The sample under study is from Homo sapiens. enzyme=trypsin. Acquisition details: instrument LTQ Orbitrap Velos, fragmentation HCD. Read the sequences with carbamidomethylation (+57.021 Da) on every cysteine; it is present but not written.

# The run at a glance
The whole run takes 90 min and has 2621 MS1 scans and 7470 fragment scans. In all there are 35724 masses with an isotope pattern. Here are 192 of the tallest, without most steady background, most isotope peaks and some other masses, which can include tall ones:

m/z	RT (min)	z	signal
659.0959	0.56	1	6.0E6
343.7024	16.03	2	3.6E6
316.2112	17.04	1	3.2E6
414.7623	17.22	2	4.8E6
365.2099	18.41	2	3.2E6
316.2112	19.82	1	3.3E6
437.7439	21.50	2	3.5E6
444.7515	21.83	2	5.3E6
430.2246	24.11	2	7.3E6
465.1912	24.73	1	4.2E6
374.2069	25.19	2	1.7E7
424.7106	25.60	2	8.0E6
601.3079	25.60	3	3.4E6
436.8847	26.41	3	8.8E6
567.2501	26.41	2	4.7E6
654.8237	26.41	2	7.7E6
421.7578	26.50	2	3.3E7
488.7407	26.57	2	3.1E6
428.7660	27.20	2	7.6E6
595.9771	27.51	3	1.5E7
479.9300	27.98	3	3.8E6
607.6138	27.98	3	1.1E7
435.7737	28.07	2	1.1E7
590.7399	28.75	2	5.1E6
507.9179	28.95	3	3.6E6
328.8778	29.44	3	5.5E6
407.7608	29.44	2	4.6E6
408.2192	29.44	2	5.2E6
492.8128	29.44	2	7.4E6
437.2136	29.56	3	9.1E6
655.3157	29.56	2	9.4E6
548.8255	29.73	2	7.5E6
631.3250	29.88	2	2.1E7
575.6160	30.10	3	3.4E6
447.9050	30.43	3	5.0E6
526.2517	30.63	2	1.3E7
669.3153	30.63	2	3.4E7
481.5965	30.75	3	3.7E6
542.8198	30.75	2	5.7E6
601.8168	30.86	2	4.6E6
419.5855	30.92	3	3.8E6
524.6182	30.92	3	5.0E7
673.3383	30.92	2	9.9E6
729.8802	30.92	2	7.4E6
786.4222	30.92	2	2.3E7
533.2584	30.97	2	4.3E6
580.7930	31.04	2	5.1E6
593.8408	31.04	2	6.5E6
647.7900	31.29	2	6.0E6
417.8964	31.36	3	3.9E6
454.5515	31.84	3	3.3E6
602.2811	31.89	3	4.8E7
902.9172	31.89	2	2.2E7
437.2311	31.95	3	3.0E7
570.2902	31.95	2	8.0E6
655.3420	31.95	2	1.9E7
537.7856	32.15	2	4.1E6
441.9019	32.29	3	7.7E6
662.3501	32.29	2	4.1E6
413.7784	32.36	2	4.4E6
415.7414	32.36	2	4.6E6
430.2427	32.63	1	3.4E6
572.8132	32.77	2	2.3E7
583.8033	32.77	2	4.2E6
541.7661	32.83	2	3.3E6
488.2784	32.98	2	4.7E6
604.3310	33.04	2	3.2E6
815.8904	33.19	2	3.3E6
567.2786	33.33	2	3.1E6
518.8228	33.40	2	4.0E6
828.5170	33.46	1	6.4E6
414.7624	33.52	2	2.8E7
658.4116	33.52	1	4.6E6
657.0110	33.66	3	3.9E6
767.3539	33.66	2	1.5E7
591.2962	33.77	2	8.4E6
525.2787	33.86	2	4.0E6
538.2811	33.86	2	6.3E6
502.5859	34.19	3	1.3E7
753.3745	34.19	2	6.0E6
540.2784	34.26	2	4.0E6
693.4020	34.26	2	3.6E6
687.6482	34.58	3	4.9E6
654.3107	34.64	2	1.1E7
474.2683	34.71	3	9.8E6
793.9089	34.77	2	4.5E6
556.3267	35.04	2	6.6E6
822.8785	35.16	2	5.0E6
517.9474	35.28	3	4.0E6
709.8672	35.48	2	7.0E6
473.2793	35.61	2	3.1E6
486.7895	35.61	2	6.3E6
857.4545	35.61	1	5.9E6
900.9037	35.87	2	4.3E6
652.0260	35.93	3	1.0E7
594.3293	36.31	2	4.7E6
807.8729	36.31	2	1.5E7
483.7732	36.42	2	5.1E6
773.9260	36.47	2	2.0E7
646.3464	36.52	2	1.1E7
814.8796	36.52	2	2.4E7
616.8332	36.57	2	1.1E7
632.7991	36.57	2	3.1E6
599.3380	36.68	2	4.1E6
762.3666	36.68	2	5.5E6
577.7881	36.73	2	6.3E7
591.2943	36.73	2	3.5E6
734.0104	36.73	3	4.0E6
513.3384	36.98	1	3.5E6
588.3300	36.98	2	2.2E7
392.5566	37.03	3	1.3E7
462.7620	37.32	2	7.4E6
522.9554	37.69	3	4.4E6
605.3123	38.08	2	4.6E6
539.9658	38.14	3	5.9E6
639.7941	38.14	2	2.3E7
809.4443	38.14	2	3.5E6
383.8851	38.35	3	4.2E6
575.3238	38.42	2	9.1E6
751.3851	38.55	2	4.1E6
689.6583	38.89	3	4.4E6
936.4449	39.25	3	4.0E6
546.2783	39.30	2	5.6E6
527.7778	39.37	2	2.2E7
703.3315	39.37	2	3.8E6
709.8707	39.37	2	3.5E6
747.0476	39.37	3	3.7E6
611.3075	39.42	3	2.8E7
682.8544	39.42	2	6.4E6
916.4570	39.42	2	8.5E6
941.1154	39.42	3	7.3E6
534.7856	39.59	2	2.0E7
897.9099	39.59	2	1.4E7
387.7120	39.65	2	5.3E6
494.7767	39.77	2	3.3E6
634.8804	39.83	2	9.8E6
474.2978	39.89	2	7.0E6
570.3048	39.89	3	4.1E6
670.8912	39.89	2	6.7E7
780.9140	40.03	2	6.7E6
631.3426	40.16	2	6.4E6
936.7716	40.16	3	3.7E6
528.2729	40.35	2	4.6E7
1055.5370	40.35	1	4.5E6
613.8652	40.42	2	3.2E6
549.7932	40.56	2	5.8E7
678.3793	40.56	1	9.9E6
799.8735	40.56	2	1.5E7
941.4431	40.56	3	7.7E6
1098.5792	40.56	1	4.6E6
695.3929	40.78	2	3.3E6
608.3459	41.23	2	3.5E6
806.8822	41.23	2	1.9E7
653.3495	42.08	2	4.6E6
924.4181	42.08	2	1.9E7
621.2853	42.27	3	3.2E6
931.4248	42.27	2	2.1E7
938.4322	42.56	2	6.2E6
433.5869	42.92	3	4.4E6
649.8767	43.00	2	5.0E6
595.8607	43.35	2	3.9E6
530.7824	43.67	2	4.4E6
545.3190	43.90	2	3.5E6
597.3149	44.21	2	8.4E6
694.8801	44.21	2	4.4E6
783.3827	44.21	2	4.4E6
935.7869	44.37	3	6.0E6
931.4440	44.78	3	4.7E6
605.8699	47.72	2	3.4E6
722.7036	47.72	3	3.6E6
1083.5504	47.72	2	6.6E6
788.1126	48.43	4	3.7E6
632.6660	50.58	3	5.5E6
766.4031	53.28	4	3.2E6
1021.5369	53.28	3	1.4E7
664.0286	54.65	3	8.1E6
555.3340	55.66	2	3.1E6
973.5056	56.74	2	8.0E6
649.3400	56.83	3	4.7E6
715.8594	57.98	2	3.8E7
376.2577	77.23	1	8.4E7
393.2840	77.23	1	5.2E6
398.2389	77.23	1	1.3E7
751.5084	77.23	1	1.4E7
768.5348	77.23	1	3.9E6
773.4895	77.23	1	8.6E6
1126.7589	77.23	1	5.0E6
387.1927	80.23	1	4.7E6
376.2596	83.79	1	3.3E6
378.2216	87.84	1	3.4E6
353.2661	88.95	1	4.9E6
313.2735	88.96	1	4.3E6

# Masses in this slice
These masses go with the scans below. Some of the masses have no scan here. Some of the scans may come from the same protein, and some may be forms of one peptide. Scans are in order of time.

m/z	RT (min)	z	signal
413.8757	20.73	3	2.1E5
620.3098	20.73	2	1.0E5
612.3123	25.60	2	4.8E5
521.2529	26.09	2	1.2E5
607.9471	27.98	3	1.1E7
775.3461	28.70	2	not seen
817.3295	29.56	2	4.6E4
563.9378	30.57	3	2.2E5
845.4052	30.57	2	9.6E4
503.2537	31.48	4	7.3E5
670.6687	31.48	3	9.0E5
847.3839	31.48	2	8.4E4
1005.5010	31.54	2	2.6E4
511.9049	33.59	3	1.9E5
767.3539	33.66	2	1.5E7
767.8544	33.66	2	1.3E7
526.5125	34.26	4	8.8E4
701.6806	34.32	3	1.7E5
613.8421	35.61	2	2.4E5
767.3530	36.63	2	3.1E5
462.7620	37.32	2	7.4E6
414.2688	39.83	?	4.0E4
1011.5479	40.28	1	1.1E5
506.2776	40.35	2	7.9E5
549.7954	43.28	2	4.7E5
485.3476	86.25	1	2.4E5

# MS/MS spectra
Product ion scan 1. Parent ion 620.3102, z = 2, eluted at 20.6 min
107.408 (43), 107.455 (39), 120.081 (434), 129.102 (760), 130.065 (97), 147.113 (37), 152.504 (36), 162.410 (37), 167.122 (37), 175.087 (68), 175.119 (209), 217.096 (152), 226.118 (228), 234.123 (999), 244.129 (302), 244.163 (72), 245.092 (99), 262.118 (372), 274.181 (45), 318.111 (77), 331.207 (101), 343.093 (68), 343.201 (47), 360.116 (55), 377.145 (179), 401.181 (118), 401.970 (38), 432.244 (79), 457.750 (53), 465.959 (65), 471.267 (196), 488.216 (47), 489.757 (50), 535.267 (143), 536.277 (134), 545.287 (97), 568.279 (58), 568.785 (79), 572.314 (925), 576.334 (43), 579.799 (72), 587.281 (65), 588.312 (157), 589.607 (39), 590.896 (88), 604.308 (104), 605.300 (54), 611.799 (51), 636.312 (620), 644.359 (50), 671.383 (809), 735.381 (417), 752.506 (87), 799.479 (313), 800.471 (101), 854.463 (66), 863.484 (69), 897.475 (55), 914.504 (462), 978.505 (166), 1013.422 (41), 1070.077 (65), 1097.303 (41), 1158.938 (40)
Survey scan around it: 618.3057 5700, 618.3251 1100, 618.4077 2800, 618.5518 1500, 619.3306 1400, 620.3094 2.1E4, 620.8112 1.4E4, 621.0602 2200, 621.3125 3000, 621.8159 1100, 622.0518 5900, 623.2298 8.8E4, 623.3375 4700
What each peak is:
  175.119 y1 +R
  331.207 y3 +GV
  535.267 y5 +GM[Oxidation]
  636.312 y6 +T
  735.381 y7 +V
  863.484 y8 +K
  432.244 y8^2
  978.505 y9 +D
  489.757 y9^2
  262.118 b2 +NF
  377.145 b3 +D
  604.308 b5 +KV
  471.267 y5-CH4SO
  572.314 y6-CH4SO
  671.383 y7-CH4SO
  799.479 y8-CH4SO
  914.504 y9-CH4SO
  245.092 b2-NH3
  360.116 b3-NH3
  488.216 b4-NH3
  587.281 b5-NH3
  234.123 a2
  588.312 precursor-CH4SO^2
  611.799 precursor-NH3^2
  120.081 imm(F)
Rank 1: NFDKVTGM[Oxidation]GVR (99%)
Source protein: Caspase-7 (CASP7, P55210)

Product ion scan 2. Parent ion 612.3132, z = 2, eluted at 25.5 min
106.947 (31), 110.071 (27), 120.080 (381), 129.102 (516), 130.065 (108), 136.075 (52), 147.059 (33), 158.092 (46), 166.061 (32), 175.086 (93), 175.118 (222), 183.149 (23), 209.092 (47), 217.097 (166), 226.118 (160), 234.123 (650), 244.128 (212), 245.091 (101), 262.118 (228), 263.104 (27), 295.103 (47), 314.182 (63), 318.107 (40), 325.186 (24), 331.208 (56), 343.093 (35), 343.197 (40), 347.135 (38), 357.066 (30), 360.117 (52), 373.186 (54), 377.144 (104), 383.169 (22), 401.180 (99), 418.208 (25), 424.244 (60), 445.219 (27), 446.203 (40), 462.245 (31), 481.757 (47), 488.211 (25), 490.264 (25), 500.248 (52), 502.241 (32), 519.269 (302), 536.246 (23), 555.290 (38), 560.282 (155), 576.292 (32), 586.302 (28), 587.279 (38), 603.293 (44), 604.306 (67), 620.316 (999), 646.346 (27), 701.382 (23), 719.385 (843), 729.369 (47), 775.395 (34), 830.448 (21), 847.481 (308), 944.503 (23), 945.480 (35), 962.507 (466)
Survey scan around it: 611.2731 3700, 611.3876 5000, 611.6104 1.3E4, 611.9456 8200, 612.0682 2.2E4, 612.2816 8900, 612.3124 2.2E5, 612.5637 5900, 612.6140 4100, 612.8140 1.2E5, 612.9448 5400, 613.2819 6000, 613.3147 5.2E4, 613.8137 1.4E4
Against scan 1, this peptide measures about 15.99 Da lighter. The peaks in common include scan 1's b2, b3, b5, y1 and y3. Moved by the same mass, divided by the ion's charge: that scan's y5 to 519.269, y6 to 620.316, y7 to 719.385, y8 to 847.481, y8^2 to 424.244.
What each peak is:
  175.118 y1 +R
  331.208 y3 +GV
  462.245 y4 +M
  519.269 y5 +G
  620.316 y6 +T
  719.385 y7 +V
  847.481 y8 +K
  424.244 y8^2
  962.507 y9 +D
  481.757 y9^2
  555.290 y10^2 +F
  262.118 b2 +NF
  377.144 b3 +D
  604.306 b5 +KV
  158.092 y1-NH3
  314.182 y3-NH3
  445.219 y4-NH3
  502.241 y5-NH3
  603.293 y6-NH3
  830.448 y8-NH3
  944.503 y9-H2O
  945.480 y9-NH3
  245.091 b2-NH3
  360.117 b3-NH3
  488.211 b4-NH3
  586.302 b5-H2O
  587.279 b5-NH3
  234.123 a2
  244.128 int. DK
  263.104 int. FD
  343.197 int. DKV
  347.135 int. TGMG
  490.264 int. FDKV
  120.080 imm(F)
Rank 1: NFDKVTGMGVR (99%)
Source protein: Caspase-7 (CASP7, P55210)

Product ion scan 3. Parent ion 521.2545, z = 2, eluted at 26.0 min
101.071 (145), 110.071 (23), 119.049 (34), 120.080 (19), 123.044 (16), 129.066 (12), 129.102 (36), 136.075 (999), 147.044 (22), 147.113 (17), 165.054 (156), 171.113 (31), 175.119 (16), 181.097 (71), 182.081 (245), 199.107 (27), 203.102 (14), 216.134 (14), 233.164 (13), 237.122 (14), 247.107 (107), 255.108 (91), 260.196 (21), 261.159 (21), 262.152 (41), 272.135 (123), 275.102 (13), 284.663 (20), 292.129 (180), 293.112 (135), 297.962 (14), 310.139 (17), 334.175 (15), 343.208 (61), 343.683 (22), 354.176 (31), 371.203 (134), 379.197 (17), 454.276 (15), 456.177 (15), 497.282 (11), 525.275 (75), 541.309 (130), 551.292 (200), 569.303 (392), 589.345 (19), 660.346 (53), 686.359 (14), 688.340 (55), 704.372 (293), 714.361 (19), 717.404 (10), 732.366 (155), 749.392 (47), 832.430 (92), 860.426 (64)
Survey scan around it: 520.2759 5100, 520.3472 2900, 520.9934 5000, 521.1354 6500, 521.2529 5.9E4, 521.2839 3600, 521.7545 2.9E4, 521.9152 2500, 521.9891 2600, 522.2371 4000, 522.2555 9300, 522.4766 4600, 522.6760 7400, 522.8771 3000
What each peak is:
  182.081 y1 +Y
  310.139 y2 +Q
  272.135 b2 +DR
  371.203 b3 +V
  569.303 b5 +PT
  732.366 b6 +Y
  860.426 b7 +Q
  292.129 y2-H2O
  293.112 y2-NH3
  456.177 y3-NH3
  255.108 b2-NH3
  354.176 b3-NH3
  551.292 b5-H2O
  714.361 b6-H2O
  343.208 a3
  541.309 a5
  704.372 a6
  832.430 a7
  171.113 int. PT-CO
  181.097 int. PT-H2O
  199.107 int. PT
  454.276 int. RVPT
  101.071 imm(Q)
  136.075 imm(Y)
Rank 1: DRVPTYQY (99%)
Source protein: Caspase-7 (CASP7, P55210)

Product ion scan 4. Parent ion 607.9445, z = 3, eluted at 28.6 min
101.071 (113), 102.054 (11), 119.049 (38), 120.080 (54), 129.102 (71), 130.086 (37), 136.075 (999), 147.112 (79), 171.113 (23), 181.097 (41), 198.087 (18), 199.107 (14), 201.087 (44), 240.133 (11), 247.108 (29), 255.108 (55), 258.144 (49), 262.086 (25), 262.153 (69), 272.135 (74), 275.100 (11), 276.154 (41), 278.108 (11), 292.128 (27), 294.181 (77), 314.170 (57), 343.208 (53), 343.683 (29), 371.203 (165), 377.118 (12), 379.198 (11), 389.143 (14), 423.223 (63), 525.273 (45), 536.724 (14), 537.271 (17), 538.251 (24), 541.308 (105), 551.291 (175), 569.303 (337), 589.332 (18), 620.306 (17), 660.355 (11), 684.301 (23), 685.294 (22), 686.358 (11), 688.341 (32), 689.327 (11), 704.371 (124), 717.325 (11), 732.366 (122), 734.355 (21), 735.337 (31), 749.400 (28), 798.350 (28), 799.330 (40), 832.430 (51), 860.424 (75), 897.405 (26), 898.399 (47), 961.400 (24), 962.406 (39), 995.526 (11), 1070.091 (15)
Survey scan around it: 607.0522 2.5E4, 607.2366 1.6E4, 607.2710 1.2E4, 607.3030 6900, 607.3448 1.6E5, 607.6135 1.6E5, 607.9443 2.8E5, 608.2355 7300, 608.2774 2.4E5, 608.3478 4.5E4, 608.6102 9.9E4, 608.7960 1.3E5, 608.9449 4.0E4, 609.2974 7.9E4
What each peak is:
  147.112 y1 +K
  276.154 y2 +E
  423.223 y3 +F
  537.271 y4 +N
  684.301 y5 +M[Oxidation]
  798.350 y6 +N
  961.400 y7 +Y
  272.135 b2 +DR
  371.203 b3 +V
  569.303 b5 +PT
  732.366 b6 +Y
  860.424 b7 +Q
  129.102 y1-H2O
  130.086 y1-NH3
  258.144 y2-H2O
  620.306 y5-CH4SO
  897.405 y7-CH4SO
  536.724 y8-NH3^2
  255.108 b2-NH3
  551.291 b5-H2O
  343.208 a3
  541.308 a5
  704.371 a6
  832.430 a7
  171.113 int. PT-CO
  181.097 int. PT-H2O
  199.107 int. PT
  262.086 int. NM[Oxidation]
  292.128 int. YQ
  101.071 imm(Q)
  102.054 imm(E)
  120.080 imm(F)
  136.075 imm(Y)
  962.406 y7 M+1
Rank 1: DRVPTYQYNM[Oxidation]NFEK at M+1 (35%) or DRVPTYQYN[Deamidated]M[Oxidation]NFEK (30%) or DRVPTYQYNM[Oxidation]N[Deamidated]FEK (25%)
Source protein: Caspase-7 (CASP7, P55210)

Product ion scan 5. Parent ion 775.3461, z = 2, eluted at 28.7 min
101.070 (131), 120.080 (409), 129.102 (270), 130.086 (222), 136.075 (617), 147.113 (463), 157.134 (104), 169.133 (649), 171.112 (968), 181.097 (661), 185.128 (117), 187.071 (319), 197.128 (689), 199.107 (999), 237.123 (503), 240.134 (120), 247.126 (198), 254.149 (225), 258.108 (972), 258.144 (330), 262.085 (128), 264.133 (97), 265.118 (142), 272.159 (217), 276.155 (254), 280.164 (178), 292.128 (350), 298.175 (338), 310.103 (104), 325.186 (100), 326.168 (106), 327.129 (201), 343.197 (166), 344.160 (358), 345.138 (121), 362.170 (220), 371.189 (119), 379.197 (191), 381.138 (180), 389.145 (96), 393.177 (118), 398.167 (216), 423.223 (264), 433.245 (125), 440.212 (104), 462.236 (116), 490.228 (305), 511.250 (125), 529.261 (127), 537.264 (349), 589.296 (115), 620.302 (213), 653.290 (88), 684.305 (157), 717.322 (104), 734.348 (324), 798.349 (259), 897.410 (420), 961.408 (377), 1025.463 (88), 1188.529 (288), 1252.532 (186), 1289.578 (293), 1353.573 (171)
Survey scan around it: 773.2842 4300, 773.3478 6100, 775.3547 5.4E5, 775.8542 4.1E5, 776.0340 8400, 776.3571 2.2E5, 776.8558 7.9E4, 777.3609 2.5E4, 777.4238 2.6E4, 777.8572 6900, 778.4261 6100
What each peak is:
  147.113 y1 +K
  276.155 y2 +E
  423.223 y3 +F
  537.264 y4 +N
  684.305 y5 +M[Oxidation]
  798.349 y6 +N
  961.408 y7 +Y
  1252.532 y9 +YQ
  1353.573 y10 +T
  197.128 b2 +VP
  298.175 b3 +T
  589.296 b5 +YQ
  129.102 y1-H2O
  130.086 y1-NH3
  258.144 y2-H2O
  620.302 y5-CH4SO
  897.410 y7-CH4SO
  1025.463 y8-CH4SO
  1188.529 y9-CH4SO
  1289.578 y10-CH4SO
  280.164 b3-H2O
  734.348 b6-H2O
  169.133 a2
  344.160 int. PTY-H2O
  362.170 int. PTY
  393.177 int. TYQ
  490.228 int. PTYQ
  653.290 int. PTYQY
  101.070 imm(Q)
  120.080 imm(F)
  136.075 imm(Y)
Rank 1: VPTYQYNM[Oxidation]NFEK (90%)
Source protein: Caspase-7 (CASP7, P55210)

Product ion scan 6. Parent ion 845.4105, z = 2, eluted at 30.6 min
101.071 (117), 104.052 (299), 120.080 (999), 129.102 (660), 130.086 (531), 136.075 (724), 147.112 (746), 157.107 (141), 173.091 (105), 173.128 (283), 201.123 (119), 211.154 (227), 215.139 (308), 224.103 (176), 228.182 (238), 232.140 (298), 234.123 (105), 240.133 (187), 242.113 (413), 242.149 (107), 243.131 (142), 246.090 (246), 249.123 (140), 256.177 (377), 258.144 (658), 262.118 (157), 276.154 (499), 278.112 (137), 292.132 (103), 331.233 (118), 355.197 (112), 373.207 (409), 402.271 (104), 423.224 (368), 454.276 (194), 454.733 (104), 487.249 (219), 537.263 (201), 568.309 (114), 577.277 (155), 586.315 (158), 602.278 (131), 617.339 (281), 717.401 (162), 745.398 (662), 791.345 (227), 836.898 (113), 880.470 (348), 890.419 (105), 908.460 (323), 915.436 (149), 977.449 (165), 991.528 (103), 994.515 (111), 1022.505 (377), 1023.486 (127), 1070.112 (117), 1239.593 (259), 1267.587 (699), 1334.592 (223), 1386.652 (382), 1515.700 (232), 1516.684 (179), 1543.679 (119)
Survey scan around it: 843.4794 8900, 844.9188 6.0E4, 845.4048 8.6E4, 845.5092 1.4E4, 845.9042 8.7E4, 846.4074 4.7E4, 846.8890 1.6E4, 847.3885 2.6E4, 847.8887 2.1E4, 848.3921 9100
Against scan 5, this peptide measures about 140.13 Da heavier. Recurring here: that scan's y1, y2, y3 and y4.
What each peak is:
  147.112 y1 +K
  276.154 y2 +E
  423.224 y3 +F
  537.263 y4 +N
  256.177 b2 +RV
  454.276 b4 +PT
  617.339 b5 +Y
  745.398 b6 +Q
  373.207 b6^2
  908.460 b7 +Y
  454.733 b7^2
  1022.505 b8 +N
  577.277 b9^2 +M
  1267.587 b10 +N
  129.102 y1-H2O
  130.086 y1-NH3
  258.144 y2-H2O
  1515.700 y12-H2O
  1516.684 y12-NH3
  228.182 a2
  717.401 a6
  880.470 a7
  994.515 a8
  1239.593 a10
  836.898 precursor-NH3^2
  234.123 int. NF-CO
  246.090 int. NM
  262.118 int. NF
  278.112 int. YN
  101.071 imm(Q)
  104.052 imm(M)
  120.080 imm(F)
  136.075 imm(Y)
Rank 1: RVPTYQYNMNFEK (99%)
Source protein: Caspase-7 (CASP7, P55210)

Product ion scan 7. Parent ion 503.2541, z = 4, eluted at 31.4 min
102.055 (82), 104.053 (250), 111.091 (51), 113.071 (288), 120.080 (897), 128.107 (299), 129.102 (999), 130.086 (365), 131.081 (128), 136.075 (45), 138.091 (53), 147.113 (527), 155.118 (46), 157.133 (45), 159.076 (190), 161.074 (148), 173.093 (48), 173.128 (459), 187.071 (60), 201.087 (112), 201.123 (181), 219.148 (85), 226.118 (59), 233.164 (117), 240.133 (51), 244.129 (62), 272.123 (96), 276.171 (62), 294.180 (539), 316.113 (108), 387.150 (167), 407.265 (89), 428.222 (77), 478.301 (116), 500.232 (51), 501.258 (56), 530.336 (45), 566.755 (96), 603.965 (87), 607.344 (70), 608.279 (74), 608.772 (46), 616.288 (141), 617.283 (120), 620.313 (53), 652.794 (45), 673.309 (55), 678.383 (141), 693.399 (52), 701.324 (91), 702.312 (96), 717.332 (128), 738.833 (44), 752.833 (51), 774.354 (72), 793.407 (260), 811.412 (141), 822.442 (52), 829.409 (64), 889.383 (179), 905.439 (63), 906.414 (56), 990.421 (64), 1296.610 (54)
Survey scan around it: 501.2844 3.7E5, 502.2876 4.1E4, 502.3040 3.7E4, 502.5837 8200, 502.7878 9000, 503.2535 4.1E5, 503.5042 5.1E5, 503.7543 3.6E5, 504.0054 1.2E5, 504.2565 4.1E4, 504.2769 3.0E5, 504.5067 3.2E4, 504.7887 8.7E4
What each peak is:
  147.113 y1 +K
  294.180 y2 +F
  407.265 y3 +L
  478.301 y4 +A
  607.344 y5 +E
  678.383 y6 +A
  793.407 y7 +D
  811.412 y15^2
  905.439 y17^2 +GM
  603.965 y17^3
  201.123 b2 +VT
  129.102 y1-H2O
  130.086 y1-NH3
  276.171 y2-H2O
  240.133 b3-H2O
  173.128 a2
  131.081 int. TG-CO
  159.076 int. TG
  173.093 int. AE-CO
  187.071 int. DA
  201.087 int. AE
  244.129 int. DK
  272.123 int. AEA
  316.113 int. DAE
  387.150 int. DAEA
  428.222 int. GVRN[Deamidated]
  102.055 imm(E)
  104.053 imm(M)
  120.080 imm(F)
Rank 1: VTGMGVRN[Deamidated]GTDKDAEALFK (90%)
Source protein: Caspase-7 (CASP7, P55210)

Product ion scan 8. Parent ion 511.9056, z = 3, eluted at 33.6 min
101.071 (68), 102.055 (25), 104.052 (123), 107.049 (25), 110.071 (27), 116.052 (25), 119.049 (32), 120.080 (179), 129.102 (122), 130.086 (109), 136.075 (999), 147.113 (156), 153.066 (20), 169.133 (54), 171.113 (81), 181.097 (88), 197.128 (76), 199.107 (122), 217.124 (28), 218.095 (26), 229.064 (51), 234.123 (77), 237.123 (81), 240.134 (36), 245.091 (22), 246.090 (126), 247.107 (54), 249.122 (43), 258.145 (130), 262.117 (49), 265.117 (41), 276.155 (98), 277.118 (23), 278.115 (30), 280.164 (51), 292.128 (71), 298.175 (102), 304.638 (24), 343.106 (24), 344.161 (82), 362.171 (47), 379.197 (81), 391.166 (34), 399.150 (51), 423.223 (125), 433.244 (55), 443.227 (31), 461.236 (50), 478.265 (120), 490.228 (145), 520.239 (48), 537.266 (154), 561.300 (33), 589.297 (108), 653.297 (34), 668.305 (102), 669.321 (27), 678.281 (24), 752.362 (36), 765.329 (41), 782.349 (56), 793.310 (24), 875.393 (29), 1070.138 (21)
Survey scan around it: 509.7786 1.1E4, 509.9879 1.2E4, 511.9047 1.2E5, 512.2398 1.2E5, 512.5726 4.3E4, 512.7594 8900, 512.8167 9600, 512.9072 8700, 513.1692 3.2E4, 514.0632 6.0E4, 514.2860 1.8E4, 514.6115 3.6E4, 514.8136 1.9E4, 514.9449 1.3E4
Relative to scan 5, the neutral mass is about 15.98 Da lighter. Shared peaks include that scan's b2, b3, b5, y1, y2, y3 and y4. Moved by the same mass: scan 5's y6 to 782.349.
What each peak is:
  147.113 y1 +K
  276.155 y2 +E
  423.223 y3 +F
  537.266 y4 +N
  668.305 y5 +M
  782.349 y6 +N
  197.128 b2 +VP
  298.175 b3 +T
  461.236 b4 +Y
  589.297 b5 +Q
  752.362 b6 +Y
  129.102 y1-H2O
  130.086 y1-NH3
  258.145 y2-H2O
  520.239 y4-NH3
  765.329 y6-NH3
  280.164 b3-H2O
  443.227 b4-H2O
  169.133 a2
  433.244 a4
  561.300 a5
  171.113 int. PT-CO
  181.097 int. PT-H2O
  199.107 int. PT
  218.095 int. NM-CO
  234.123 int. NF-CO
  237.123 int. TY-CO
  246.090 int. NM
  247.107 int. TY-H2O
  249.122 int. FE-CO
  262.117 int. NF
  265.117 int. TY
  277.118 int. FE
  278.115 int. YN
  292.128 int. YQ
  344.161 int. PTY-H2O
  362.171 int. PTY
  490.228 int. PTYQ
  101.071 imm(Q)
  102.055 imm(E)
  104.052 imm(M)
  120.080 imm(F)
  136.075 imm(Y)
Rank 1: VPTYQYNMNFEK (99%)
Source protein: Caspase-7 (CASP7, P55210)

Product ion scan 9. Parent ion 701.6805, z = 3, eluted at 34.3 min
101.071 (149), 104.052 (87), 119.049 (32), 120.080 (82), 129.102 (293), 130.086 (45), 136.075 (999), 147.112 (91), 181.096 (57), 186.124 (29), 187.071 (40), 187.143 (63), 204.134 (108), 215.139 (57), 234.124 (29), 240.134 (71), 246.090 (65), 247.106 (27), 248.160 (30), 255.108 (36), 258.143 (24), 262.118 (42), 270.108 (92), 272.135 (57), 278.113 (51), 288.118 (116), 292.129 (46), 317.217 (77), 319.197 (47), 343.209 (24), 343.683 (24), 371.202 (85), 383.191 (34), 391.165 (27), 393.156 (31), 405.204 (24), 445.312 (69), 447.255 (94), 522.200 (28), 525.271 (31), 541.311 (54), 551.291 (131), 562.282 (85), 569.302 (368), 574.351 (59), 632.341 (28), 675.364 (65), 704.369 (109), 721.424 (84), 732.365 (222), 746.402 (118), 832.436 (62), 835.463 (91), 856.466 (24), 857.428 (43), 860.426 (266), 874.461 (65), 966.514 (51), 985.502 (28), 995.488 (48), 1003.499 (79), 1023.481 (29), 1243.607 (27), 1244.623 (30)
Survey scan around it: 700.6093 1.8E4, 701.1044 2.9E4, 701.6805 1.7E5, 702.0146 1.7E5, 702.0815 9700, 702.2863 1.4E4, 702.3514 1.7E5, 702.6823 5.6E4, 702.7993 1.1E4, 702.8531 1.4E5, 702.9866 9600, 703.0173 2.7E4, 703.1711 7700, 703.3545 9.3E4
Compared with scan 3, the neutral mass is about 1061.53 Da heavier. Shared peaks include scan 3's b2, b3, b5, b6 and b7. Moved by the same mass: that scan's y1 to 1243.607 (y10 here).
What each peak is:
  147.112 y1 +K
  204.134 y2 +G
  317.217 y3 +L
  445.312 y4 +K
  574.351 y5 +E
  721.424 y6 +F
  835.463 y7 +N
  966.514 y8 +M
  1243.607 y10 +YN
  272.135 b2 +DR
  371.202 b3 +V
  569.302 b5 +PT
  732.365 b6 +Y
  860.426 b7 +Q
  1023.481 b8 +Y
  129.102 y1-H2O
  130.086 y1-NH3
  186.124 y2-H2O
  985.502 y16-H2O^2
  255.108 b2-NH3
  551.291 b5-H2O
  343.209 a3
  541.311 a5
  704.369 a6
  995.488 a8
  234.124 int. NF-CO
  240.134 int. EK-H2O
  246.090 int. NM
  258.143 int. EK
  262.118 int. NF
  278.113 int. YN
  292.129 int. YQ
  393.156 int. MNF
  522.200 int. MNFE
  101.071 imm(Q)
  104.052 imm(M)
  120.080 imm(F)
  136.075 imm(Y)
Rank 1: DRVPTYQYNMNFEKLGK (99%)
Source protein: Caspase-7 (CASP7, P55210)
Likely also present: ADTLEQAIDGAATK, charge 2, m/z 702.35; its peaks: b2 187.071, y2 248.160, b3 288.118, y3 319.197, y5 447.255, y6 562.282, y7 675.364, y8 746.402, y9 874.461, y10 1003.499

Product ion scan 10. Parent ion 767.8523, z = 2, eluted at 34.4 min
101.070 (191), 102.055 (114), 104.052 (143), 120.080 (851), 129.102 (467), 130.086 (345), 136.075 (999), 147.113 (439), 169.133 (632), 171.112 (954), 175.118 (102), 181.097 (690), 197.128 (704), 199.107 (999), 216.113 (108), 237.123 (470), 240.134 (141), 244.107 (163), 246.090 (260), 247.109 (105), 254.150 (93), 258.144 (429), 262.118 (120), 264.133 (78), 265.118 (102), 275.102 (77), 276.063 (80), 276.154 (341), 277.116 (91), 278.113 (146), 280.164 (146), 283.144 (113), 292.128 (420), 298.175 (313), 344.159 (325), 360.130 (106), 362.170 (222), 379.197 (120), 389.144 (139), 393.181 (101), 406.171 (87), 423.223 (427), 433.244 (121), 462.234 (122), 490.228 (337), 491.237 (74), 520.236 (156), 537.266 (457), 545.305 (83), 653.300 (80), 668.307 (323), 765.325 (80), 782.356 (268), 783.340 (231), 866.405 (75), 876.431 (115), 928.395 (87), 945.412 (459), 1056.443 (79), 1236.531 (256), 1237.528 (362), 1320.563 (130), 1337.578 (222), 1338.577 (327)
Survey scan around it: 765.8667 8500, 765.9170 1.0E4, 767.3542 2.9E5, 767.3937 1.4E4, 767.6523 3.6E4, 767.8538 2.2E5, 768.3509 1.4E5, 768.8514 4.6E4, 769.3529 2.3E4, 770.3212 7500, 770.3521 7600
What each peak is:
  147.113 y1 +K
  276.154 y2 +E
  423.223 y3 +F
  537.266 y4 +N
  668.307 y5 +M
  782.356 y6 +N
  945.412 y7 +Y
  1236.531 y9 +YQ
  1337.578 y10 +T
  197.128 b2 +VP
  298.175 b3 +T
  866.405 b7
  129.102 y1-H2O
  130.086 y1-NH3
  258.144 y2-H2O
  520.236 y4-NH3
  765.325 y6-NH3
  1056.443 y8-NH3
  1320.563 y10-NH3
  280.164 b3-H2O
  169.133 a2
  171.112 int. PT-CO
  181.097 int. PT-H2O
  199.107 int. PT
  237.123 int. TY-CO
  246.090 int. NM
  247.109 int. TY-H2O
  262.118 int. NF
  264.133 int. YQ-CO
  265.118 int. TY
  277.116 int. FE
  278.113 int. YN
  292.128 int. YQ
  344.159 int. PTY-H2O
  360.130 int. NMN
  362.170 int. PTY
  406.171 int. QYN
  490.228 int. PTYQ
  101.070 imm(Q)
  102.055 imm(E)
  104.052 imm(M)
  120.080 imm(F)
  136.075 imm(Y)
  1237.528 y9 M+1
  1338.577 y10 M+1
Rank 1: VPTYQYNMNFEK at M+1 (85%)
Source protein: Caspase-7 (CASP7, P55210)

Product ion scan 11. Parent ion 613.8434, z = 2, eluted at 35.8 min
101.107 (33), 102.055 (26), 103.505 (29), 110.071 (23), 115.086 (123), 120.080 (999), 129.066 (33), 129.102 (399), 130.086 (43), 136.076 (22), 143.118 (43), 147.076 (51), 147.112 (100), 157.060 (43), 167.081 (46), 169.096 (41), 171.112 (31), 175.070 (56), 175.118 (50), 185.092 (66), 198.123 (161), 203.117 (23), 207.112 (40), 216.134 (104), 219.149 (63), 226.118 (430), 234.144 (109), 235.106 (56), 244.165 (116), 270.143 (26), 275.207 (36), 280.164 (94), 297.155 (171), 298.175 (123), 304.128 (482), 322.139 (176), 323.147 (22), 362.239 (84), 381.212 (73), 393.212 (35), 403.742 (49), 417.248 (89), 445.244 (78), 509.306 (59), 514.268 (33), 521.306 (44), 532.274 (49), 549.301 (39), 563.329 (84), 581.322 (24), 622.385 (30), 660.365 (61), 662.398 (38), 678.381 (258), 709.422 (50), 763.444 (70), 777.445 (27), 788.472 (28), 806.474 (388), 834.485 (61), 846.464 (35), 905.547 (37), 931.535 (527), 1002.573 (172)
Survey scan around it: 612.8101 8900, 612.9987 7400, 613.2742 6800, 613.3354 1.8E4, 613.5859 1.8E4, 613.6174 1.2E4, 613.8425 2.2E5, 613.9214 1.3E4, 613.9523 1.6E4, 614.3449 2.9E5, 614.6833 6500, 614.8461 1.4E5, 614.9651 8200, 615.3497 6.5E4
What each peak is:
  147.112 y1 +K
  275.207 y2 +K
  362.239 y3 +S
  509.306 y4 +F
  622.385 y5 +L
  709.422 y6 +S
  806.474 y7 +P
  403.742 y7^2
  905.547 y8 +V
  175.070 b2 +SS
  322.139 b3 +F
  129.102 y1-H2O
  130.086 y1-NH3
  157.060 b2-H2O
  304.128 b3-H2O
  532.274 b10-NH3^2
  147.076 a2
  280.164 int. PSL-H2O
  298.175 int. PSL
  445.244 int. PSLF
  660.365 int. PSLFSK
  101.107 imm(K)
  120.080 imm(F)
Rank 1: SSFVPSLFSKK (99%)
Source protein: Caspase-7 (CASP7, P55210)

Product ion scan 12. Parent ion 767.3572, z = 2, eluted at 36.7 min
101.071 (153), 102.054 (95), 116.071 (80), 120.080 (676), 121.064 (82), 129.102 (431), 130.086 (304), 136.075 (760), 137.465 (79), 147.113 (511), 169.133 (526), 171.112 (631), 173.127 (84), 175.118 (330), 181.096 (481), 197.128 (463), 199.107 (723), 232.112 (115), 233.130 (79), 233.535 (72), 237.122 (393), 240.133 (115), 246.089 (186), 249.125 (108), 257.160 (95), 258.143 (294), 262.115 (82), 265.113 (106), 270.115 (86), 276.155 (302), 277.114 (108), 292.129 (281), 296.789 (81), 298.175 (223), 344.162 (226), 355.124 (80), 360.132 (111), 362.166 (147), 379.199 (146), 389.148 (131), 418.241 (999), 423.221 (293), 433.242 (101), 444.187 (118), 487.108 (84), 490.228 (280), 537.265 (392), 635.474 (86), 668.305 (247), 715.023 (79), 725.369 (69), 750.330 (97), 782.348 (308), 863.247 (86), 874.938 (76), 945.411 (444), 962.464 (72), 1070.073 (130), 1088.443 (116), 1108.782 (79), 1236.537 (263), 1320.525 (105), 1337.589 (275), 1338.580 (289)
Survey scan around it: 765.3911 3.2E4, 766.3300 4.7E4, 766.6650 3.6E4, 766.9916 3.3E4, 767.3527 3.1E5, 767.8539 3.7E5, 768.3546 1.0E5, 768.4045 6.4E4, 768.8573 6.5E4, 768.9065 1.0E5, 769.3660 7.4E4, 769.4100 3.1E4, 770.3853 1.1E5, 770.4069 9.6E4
Same neutral mass as scan 8, at another charge, but 3 min later. The peaks in common include scan 8's b2, b3, y1, y2, y3, y4, y5 and y6.
What each peak is:
  147.113 y1 +K
  276.155 y2 +E
  423.221 y3 +F
  537.265 y4 +N
  668.305 y5 +M
  782.348 y6 +N
  945.411 y7 +Y
  1236.537 y9 +YQ
  1337.589 y10 +T
  197.128 b2 +VP
  298.175 b3 +T
  129.102 y1-H2O
  130.086 y1-NH3
  258.143 y2-H2O
  169.133 a2
  171.112 int. PT-CO
  181.096 int. PT-H2O
  199.107 int. PT
  246.089 int. NM
  292.129 int. YQ
  360.132 int. NMN
  490.228 int. PTYQ
  101.071 imm(Q)
  102.054 imm(E)
  120.080 imm(F)
  136.075 imm(Y)
Rank 1: VPTYQYNMNFEK (99%)
Source protein: Caspase-7 (CASP7, P55210)

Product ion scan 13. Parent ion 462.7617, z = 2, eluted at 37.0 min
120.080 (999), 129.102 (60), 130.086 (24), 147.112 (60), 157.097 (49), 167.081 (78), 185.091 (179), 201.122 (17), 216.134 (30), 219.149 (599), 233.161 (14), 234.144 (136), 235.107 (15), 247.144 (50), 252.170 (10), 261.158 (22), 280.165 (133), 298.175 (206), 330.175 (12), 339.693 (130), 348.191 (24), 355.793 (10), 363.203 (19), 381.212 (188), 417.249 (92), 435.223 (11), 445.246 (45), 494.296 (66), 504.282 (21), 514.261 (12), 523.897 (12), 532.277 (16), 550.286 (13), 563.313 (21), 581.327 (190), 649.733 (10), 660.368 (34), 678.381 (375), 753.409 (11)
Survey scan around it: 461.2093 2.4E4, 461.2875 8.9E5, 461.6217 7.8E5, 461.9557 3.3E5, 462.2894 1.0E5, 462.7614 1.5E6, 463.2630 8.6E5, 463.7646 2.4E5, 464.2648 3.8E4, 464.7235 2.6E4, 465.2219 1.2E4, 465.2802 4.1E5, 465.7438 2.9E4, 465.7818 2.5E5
What each peak is:
  147.112 y1 +K
  234.144 y2 +S
  381.212 y3 +F
  494.296 y4 +L
  581.327 y5 +S
  678.381 y6 +P
  339.693 y6^2
  247.144 b2 +FV
  129.102 y1-H2O
  130.086 y1-NH3
  216.134 y2-H2O
  363.203 y3-H2O
  563.313 y5-H2O
  660.368 y6-H2O
  219.149 a2
  157.097 int. PS-CO
  167.081 int. PS-H2O
  185.091 int. PS
  201.122 int. SL
  235.107 int. FS
  261.158 int. LF
  280.165 int. PSL-H2O
  298.175 int. PSL
  348.191 int. SLF
  435.223 int. SLFS
  445.246 int. PSLF
  532.277 int. PSLFS
  120.080 imm(F)
Rank 1: FVPSLFSK (99%)
Source protein: Caspase-7 (CASP7, P55210)

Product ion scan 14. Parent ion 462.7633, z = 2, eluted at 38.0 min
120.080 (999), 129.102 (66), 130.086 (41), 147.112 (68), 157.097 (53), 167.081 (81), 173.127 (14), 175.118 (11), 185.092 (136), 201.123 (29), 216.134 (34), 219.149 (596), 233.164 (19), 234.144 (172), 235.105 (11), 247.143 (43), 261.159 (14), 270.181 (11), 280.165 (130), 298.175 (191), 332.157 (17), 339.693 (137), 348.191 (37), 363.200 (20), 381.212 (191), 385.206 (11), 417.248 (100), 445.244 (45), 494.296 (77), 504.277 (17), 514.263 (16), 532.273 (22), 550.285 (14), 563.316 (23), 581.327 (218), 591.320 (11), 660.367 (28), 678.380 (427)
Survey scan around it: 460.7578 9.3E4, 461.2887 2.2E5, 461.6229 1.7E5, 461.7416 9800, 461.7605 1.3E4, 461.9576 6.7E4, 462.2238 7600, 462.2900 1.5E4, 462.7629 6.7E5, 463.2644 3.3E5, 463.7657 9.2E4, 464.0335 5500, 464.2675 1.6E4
The same precursor as scan 13. Recurring here: that scan's b2, y1, y2, y3, y4, y5, y6 and y6^2.
What each peak is:
  147.112 y1 +K
  234.144 y2 +S
  381.212 y3 +F
  494.296 y4 +L
  581.327 y5 +S
  678.380 y6 +P
  339.693 y6^2
  247.143 b2 +FV
  129.102 y1-H2O
  130.086 y1-NH3
  216.134 y2-H2O
  363.200 y3-H2O
  563.316 y5-H2O
  660.367 y6-H2O
  219.149 a2
  157.097 int. PS-CO
  167.081 int. PS-H2O
  173.127 int. SL-CO
  185.092 int. PS
  201.123 int. SL
  233.164 int. LF-CO
  235.105 int. FS
  261.159 int. LF
  280.165 int. PSL-H2O
  298.175 int. PSL
  348.191 int. SLF
  445.244 int. PSLF
  532.273 int. PSLFS
  120.080 imm(F)
Rank 1: FVPSLFSK (99%)
Source protein: Caspase-7 (CASP7, P55210)

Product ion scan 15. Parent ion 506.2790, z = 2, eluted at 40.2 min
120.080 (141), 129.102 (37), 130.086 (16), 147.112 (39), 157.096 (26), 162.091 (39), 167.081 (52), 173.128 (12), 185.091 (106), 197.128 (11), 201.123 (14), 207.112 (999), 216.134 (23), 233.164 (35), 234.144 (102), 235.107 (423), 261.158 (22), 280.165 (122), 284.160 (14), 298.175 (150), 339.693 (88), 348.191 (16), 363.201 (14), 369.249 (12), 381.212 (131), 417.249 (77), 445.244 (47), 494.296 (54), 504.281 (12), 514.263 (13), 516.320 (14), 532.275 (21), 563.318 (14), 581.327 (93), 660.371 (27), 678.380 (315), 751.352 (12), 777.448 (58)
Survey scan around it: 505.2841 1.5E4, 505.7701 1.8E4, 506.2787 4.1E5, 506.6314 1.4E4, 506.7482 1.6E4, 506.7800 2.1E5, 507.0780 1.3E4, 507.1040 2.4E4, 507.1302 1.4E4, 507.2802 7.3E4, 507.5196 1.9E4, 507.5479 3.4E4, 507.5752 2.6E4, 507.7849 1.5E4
Against scan 14, the neutral mass is about 87.03 Da heavier. Shared peaks include scan 14's y1, y2, y3, y4, y5, y6 and y6^2.
What each peak is:
  147.112 y1 +K
  234.144 y2 +S
  381.212 y3 +F
  494.296 y4 +L
  581.327 y5 +S
  678.380 y6 +P
  339.693 y6^2
  777.448 y7 +V
  235.107 b2 +SF
  129.102 y1-H2O
  130.086 y1-NH3
  216.134 y2-H2O
  363.201 y3-H2O
  563.318 y5-H2O
  660.371 y6-H2O
  207.112 a2
  157.096 int. PS-CO
  167.081 int. PS-H2O
  173.128 int. SL-CO
  185.091 int. PS
  197.128 int. VP
  201.123 int. SL
  233.164 int. LF-CO
  261.158 int. LF
  280.165 int. PSL-H2O
  284.160 int. VPS
  298.175 int. PSL
  348.191 int. SLF
  445.244 int. PSLF
  532.275 int. PSLFS
  120.080 imm(F)
Rank 1: SFVPSLFSK (99%)
Source protein: Caspase-7 (CASP7, P55210)

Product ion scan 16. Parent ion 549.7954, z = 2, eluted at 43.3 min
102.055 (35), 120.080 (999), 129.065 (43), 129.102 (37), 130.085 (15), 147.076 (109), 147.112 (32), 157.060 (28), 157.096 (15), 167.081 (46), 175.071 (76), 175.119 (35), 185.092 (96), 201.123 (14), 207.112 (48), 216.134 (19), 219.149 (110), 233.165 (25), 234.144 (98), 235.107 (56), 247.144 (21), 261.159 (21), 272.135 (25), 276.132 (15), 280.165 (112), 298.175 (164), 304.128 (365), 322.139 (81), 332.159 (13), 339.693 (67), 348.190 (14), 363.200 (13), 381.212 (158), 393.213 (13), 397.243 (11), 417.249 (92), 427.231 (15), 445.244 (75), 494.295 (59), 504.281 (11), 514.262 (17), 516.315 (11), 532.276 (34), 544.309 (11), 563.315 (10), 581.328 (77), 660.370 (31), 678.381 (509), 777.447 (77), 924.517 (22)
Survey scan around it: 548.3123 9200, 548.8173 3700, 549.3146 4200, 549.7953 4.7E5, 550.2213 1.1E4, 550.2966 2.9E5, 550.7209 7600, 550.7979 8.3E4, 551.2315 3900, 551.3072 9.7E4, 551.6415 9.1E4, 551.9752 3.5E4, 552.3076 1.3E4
Against scan 15, this peptide measures about 87.03 Da heavier. Shared peaks include scan 15's y1, y2, y3, y4, y5, y6, y6^2 and y7. Shifted by that mass: that scan's b2 to 322.139 (b3 here).
What each peak is:
  147.112 y1 +K
  234.144 y2 +S
  381.212 y3 +F
  494.295 y4 +L
  581.328 y5 +S
  678.381 y6 +P
  339.693 y6^2
  777.447 y7 +V
  924.517 y8 +F
  175.071 b2 +SS
  322.139 b3 +F
  129.102 y1-H2O
  130.085 y1-NH3
  216.134 y2-H2O
  363.200 y3-H2O
  563.315 y5-H2O
  660.370 y6-H2O
  157.060 b2-H2O
  304.128 b3-H2O
  147.076 a2
  157.096 int. PS-CO
  167.081 int. PS-H2O
  185.092 int. PS
  201.123 int. SL
  207.112 int. SF-CO
  219.149 int. FV-CO
  233.165 int. LF-CO
  235.107 int. SF
  247.144 int. FV
  261.159 int. LF
  280.165 int. PSL-H2O
  298.175 int. PSL
  348.190 int. SLF
  397.243 int. VPSL
  445.244 int. PSLF
  532.276 int. PSLFS
  120.080 imm(F)
Rank 1: SSFVPSLFSK (99%)
Source protein: Caspase-7 (CASP7, P55210)

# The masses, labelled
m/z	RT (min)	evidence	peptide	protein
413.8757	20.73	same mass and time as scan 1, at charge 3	NFDKVTGM[Oxidation]GVR	CASP7
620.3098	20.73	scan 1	NFDKVTGM[Oxidation]GVR	CASP7
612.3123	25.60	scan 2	NFDKVTGMGVR	CASP7
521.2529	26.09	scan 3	DRVPTYQY	CASP7
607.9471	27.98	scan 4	DRVPTYQYNM[Oxidation]NFEK at M+1 (modification uncertain)	CASP7
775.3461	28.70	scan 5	VPTYQYNM[Oxidation]NFEK	CASP7
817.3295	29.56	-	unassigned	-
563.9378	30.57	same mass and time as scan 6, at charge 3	RVPTYQYNMNFEK	CASP7
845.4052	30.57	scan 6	RVPTYQYNMNFEK	CASP7
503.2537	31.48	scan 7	VTGMGVRN[Deamidated]GTDKDAEALFK	CASP7
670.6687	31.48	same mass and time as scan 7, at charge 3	VTGMGVRN[Deamidated]GTDKDAEALFK	CASP7
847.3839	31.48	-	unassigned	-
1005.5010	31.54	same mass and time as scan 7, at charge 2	VTGMGVRN[Deamidated]GTDKDAEALFK	CASP7
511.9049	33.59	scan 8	VPTYQYNMNFEK	CASP7
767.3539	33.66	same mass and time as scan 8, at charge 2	VPTYQYNMNFEK	CASP7
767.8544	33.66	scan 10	VPTYQYNMNFEK at M+1	CASP7
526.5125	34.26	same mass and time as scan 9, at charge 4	DRVPTYQYNMNFEKLGK	CASP7
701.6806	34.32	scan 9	DRVPTYQYNMNFEKLGK	CASP7
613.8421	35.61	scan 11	SSFVPSLFSKK	CASP7
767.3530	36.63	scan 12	VPTYQYNMNFEK	CASP7
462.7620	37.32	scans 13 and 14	FVPSLFSK	CASP7
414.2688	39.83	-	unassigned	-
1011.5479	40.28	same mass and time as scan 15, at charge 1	SFVPSLFSK	CASP7
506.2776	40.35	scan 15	SFVPSLFSK	CASP7
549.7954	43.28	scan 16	SSFVPSLFSK	CASP7
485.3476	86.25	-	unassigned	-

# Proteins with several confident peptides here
- Scans 1, 2, 3, 4, 5, 6, 7, 8, 9, 10, 11, 12, 13, 14, 15 and 16: 11 peptides of Caspase-7 (CASP7, P55210). These scans cover residues 29-39, 53-69 and 77-99 of its 303 residues.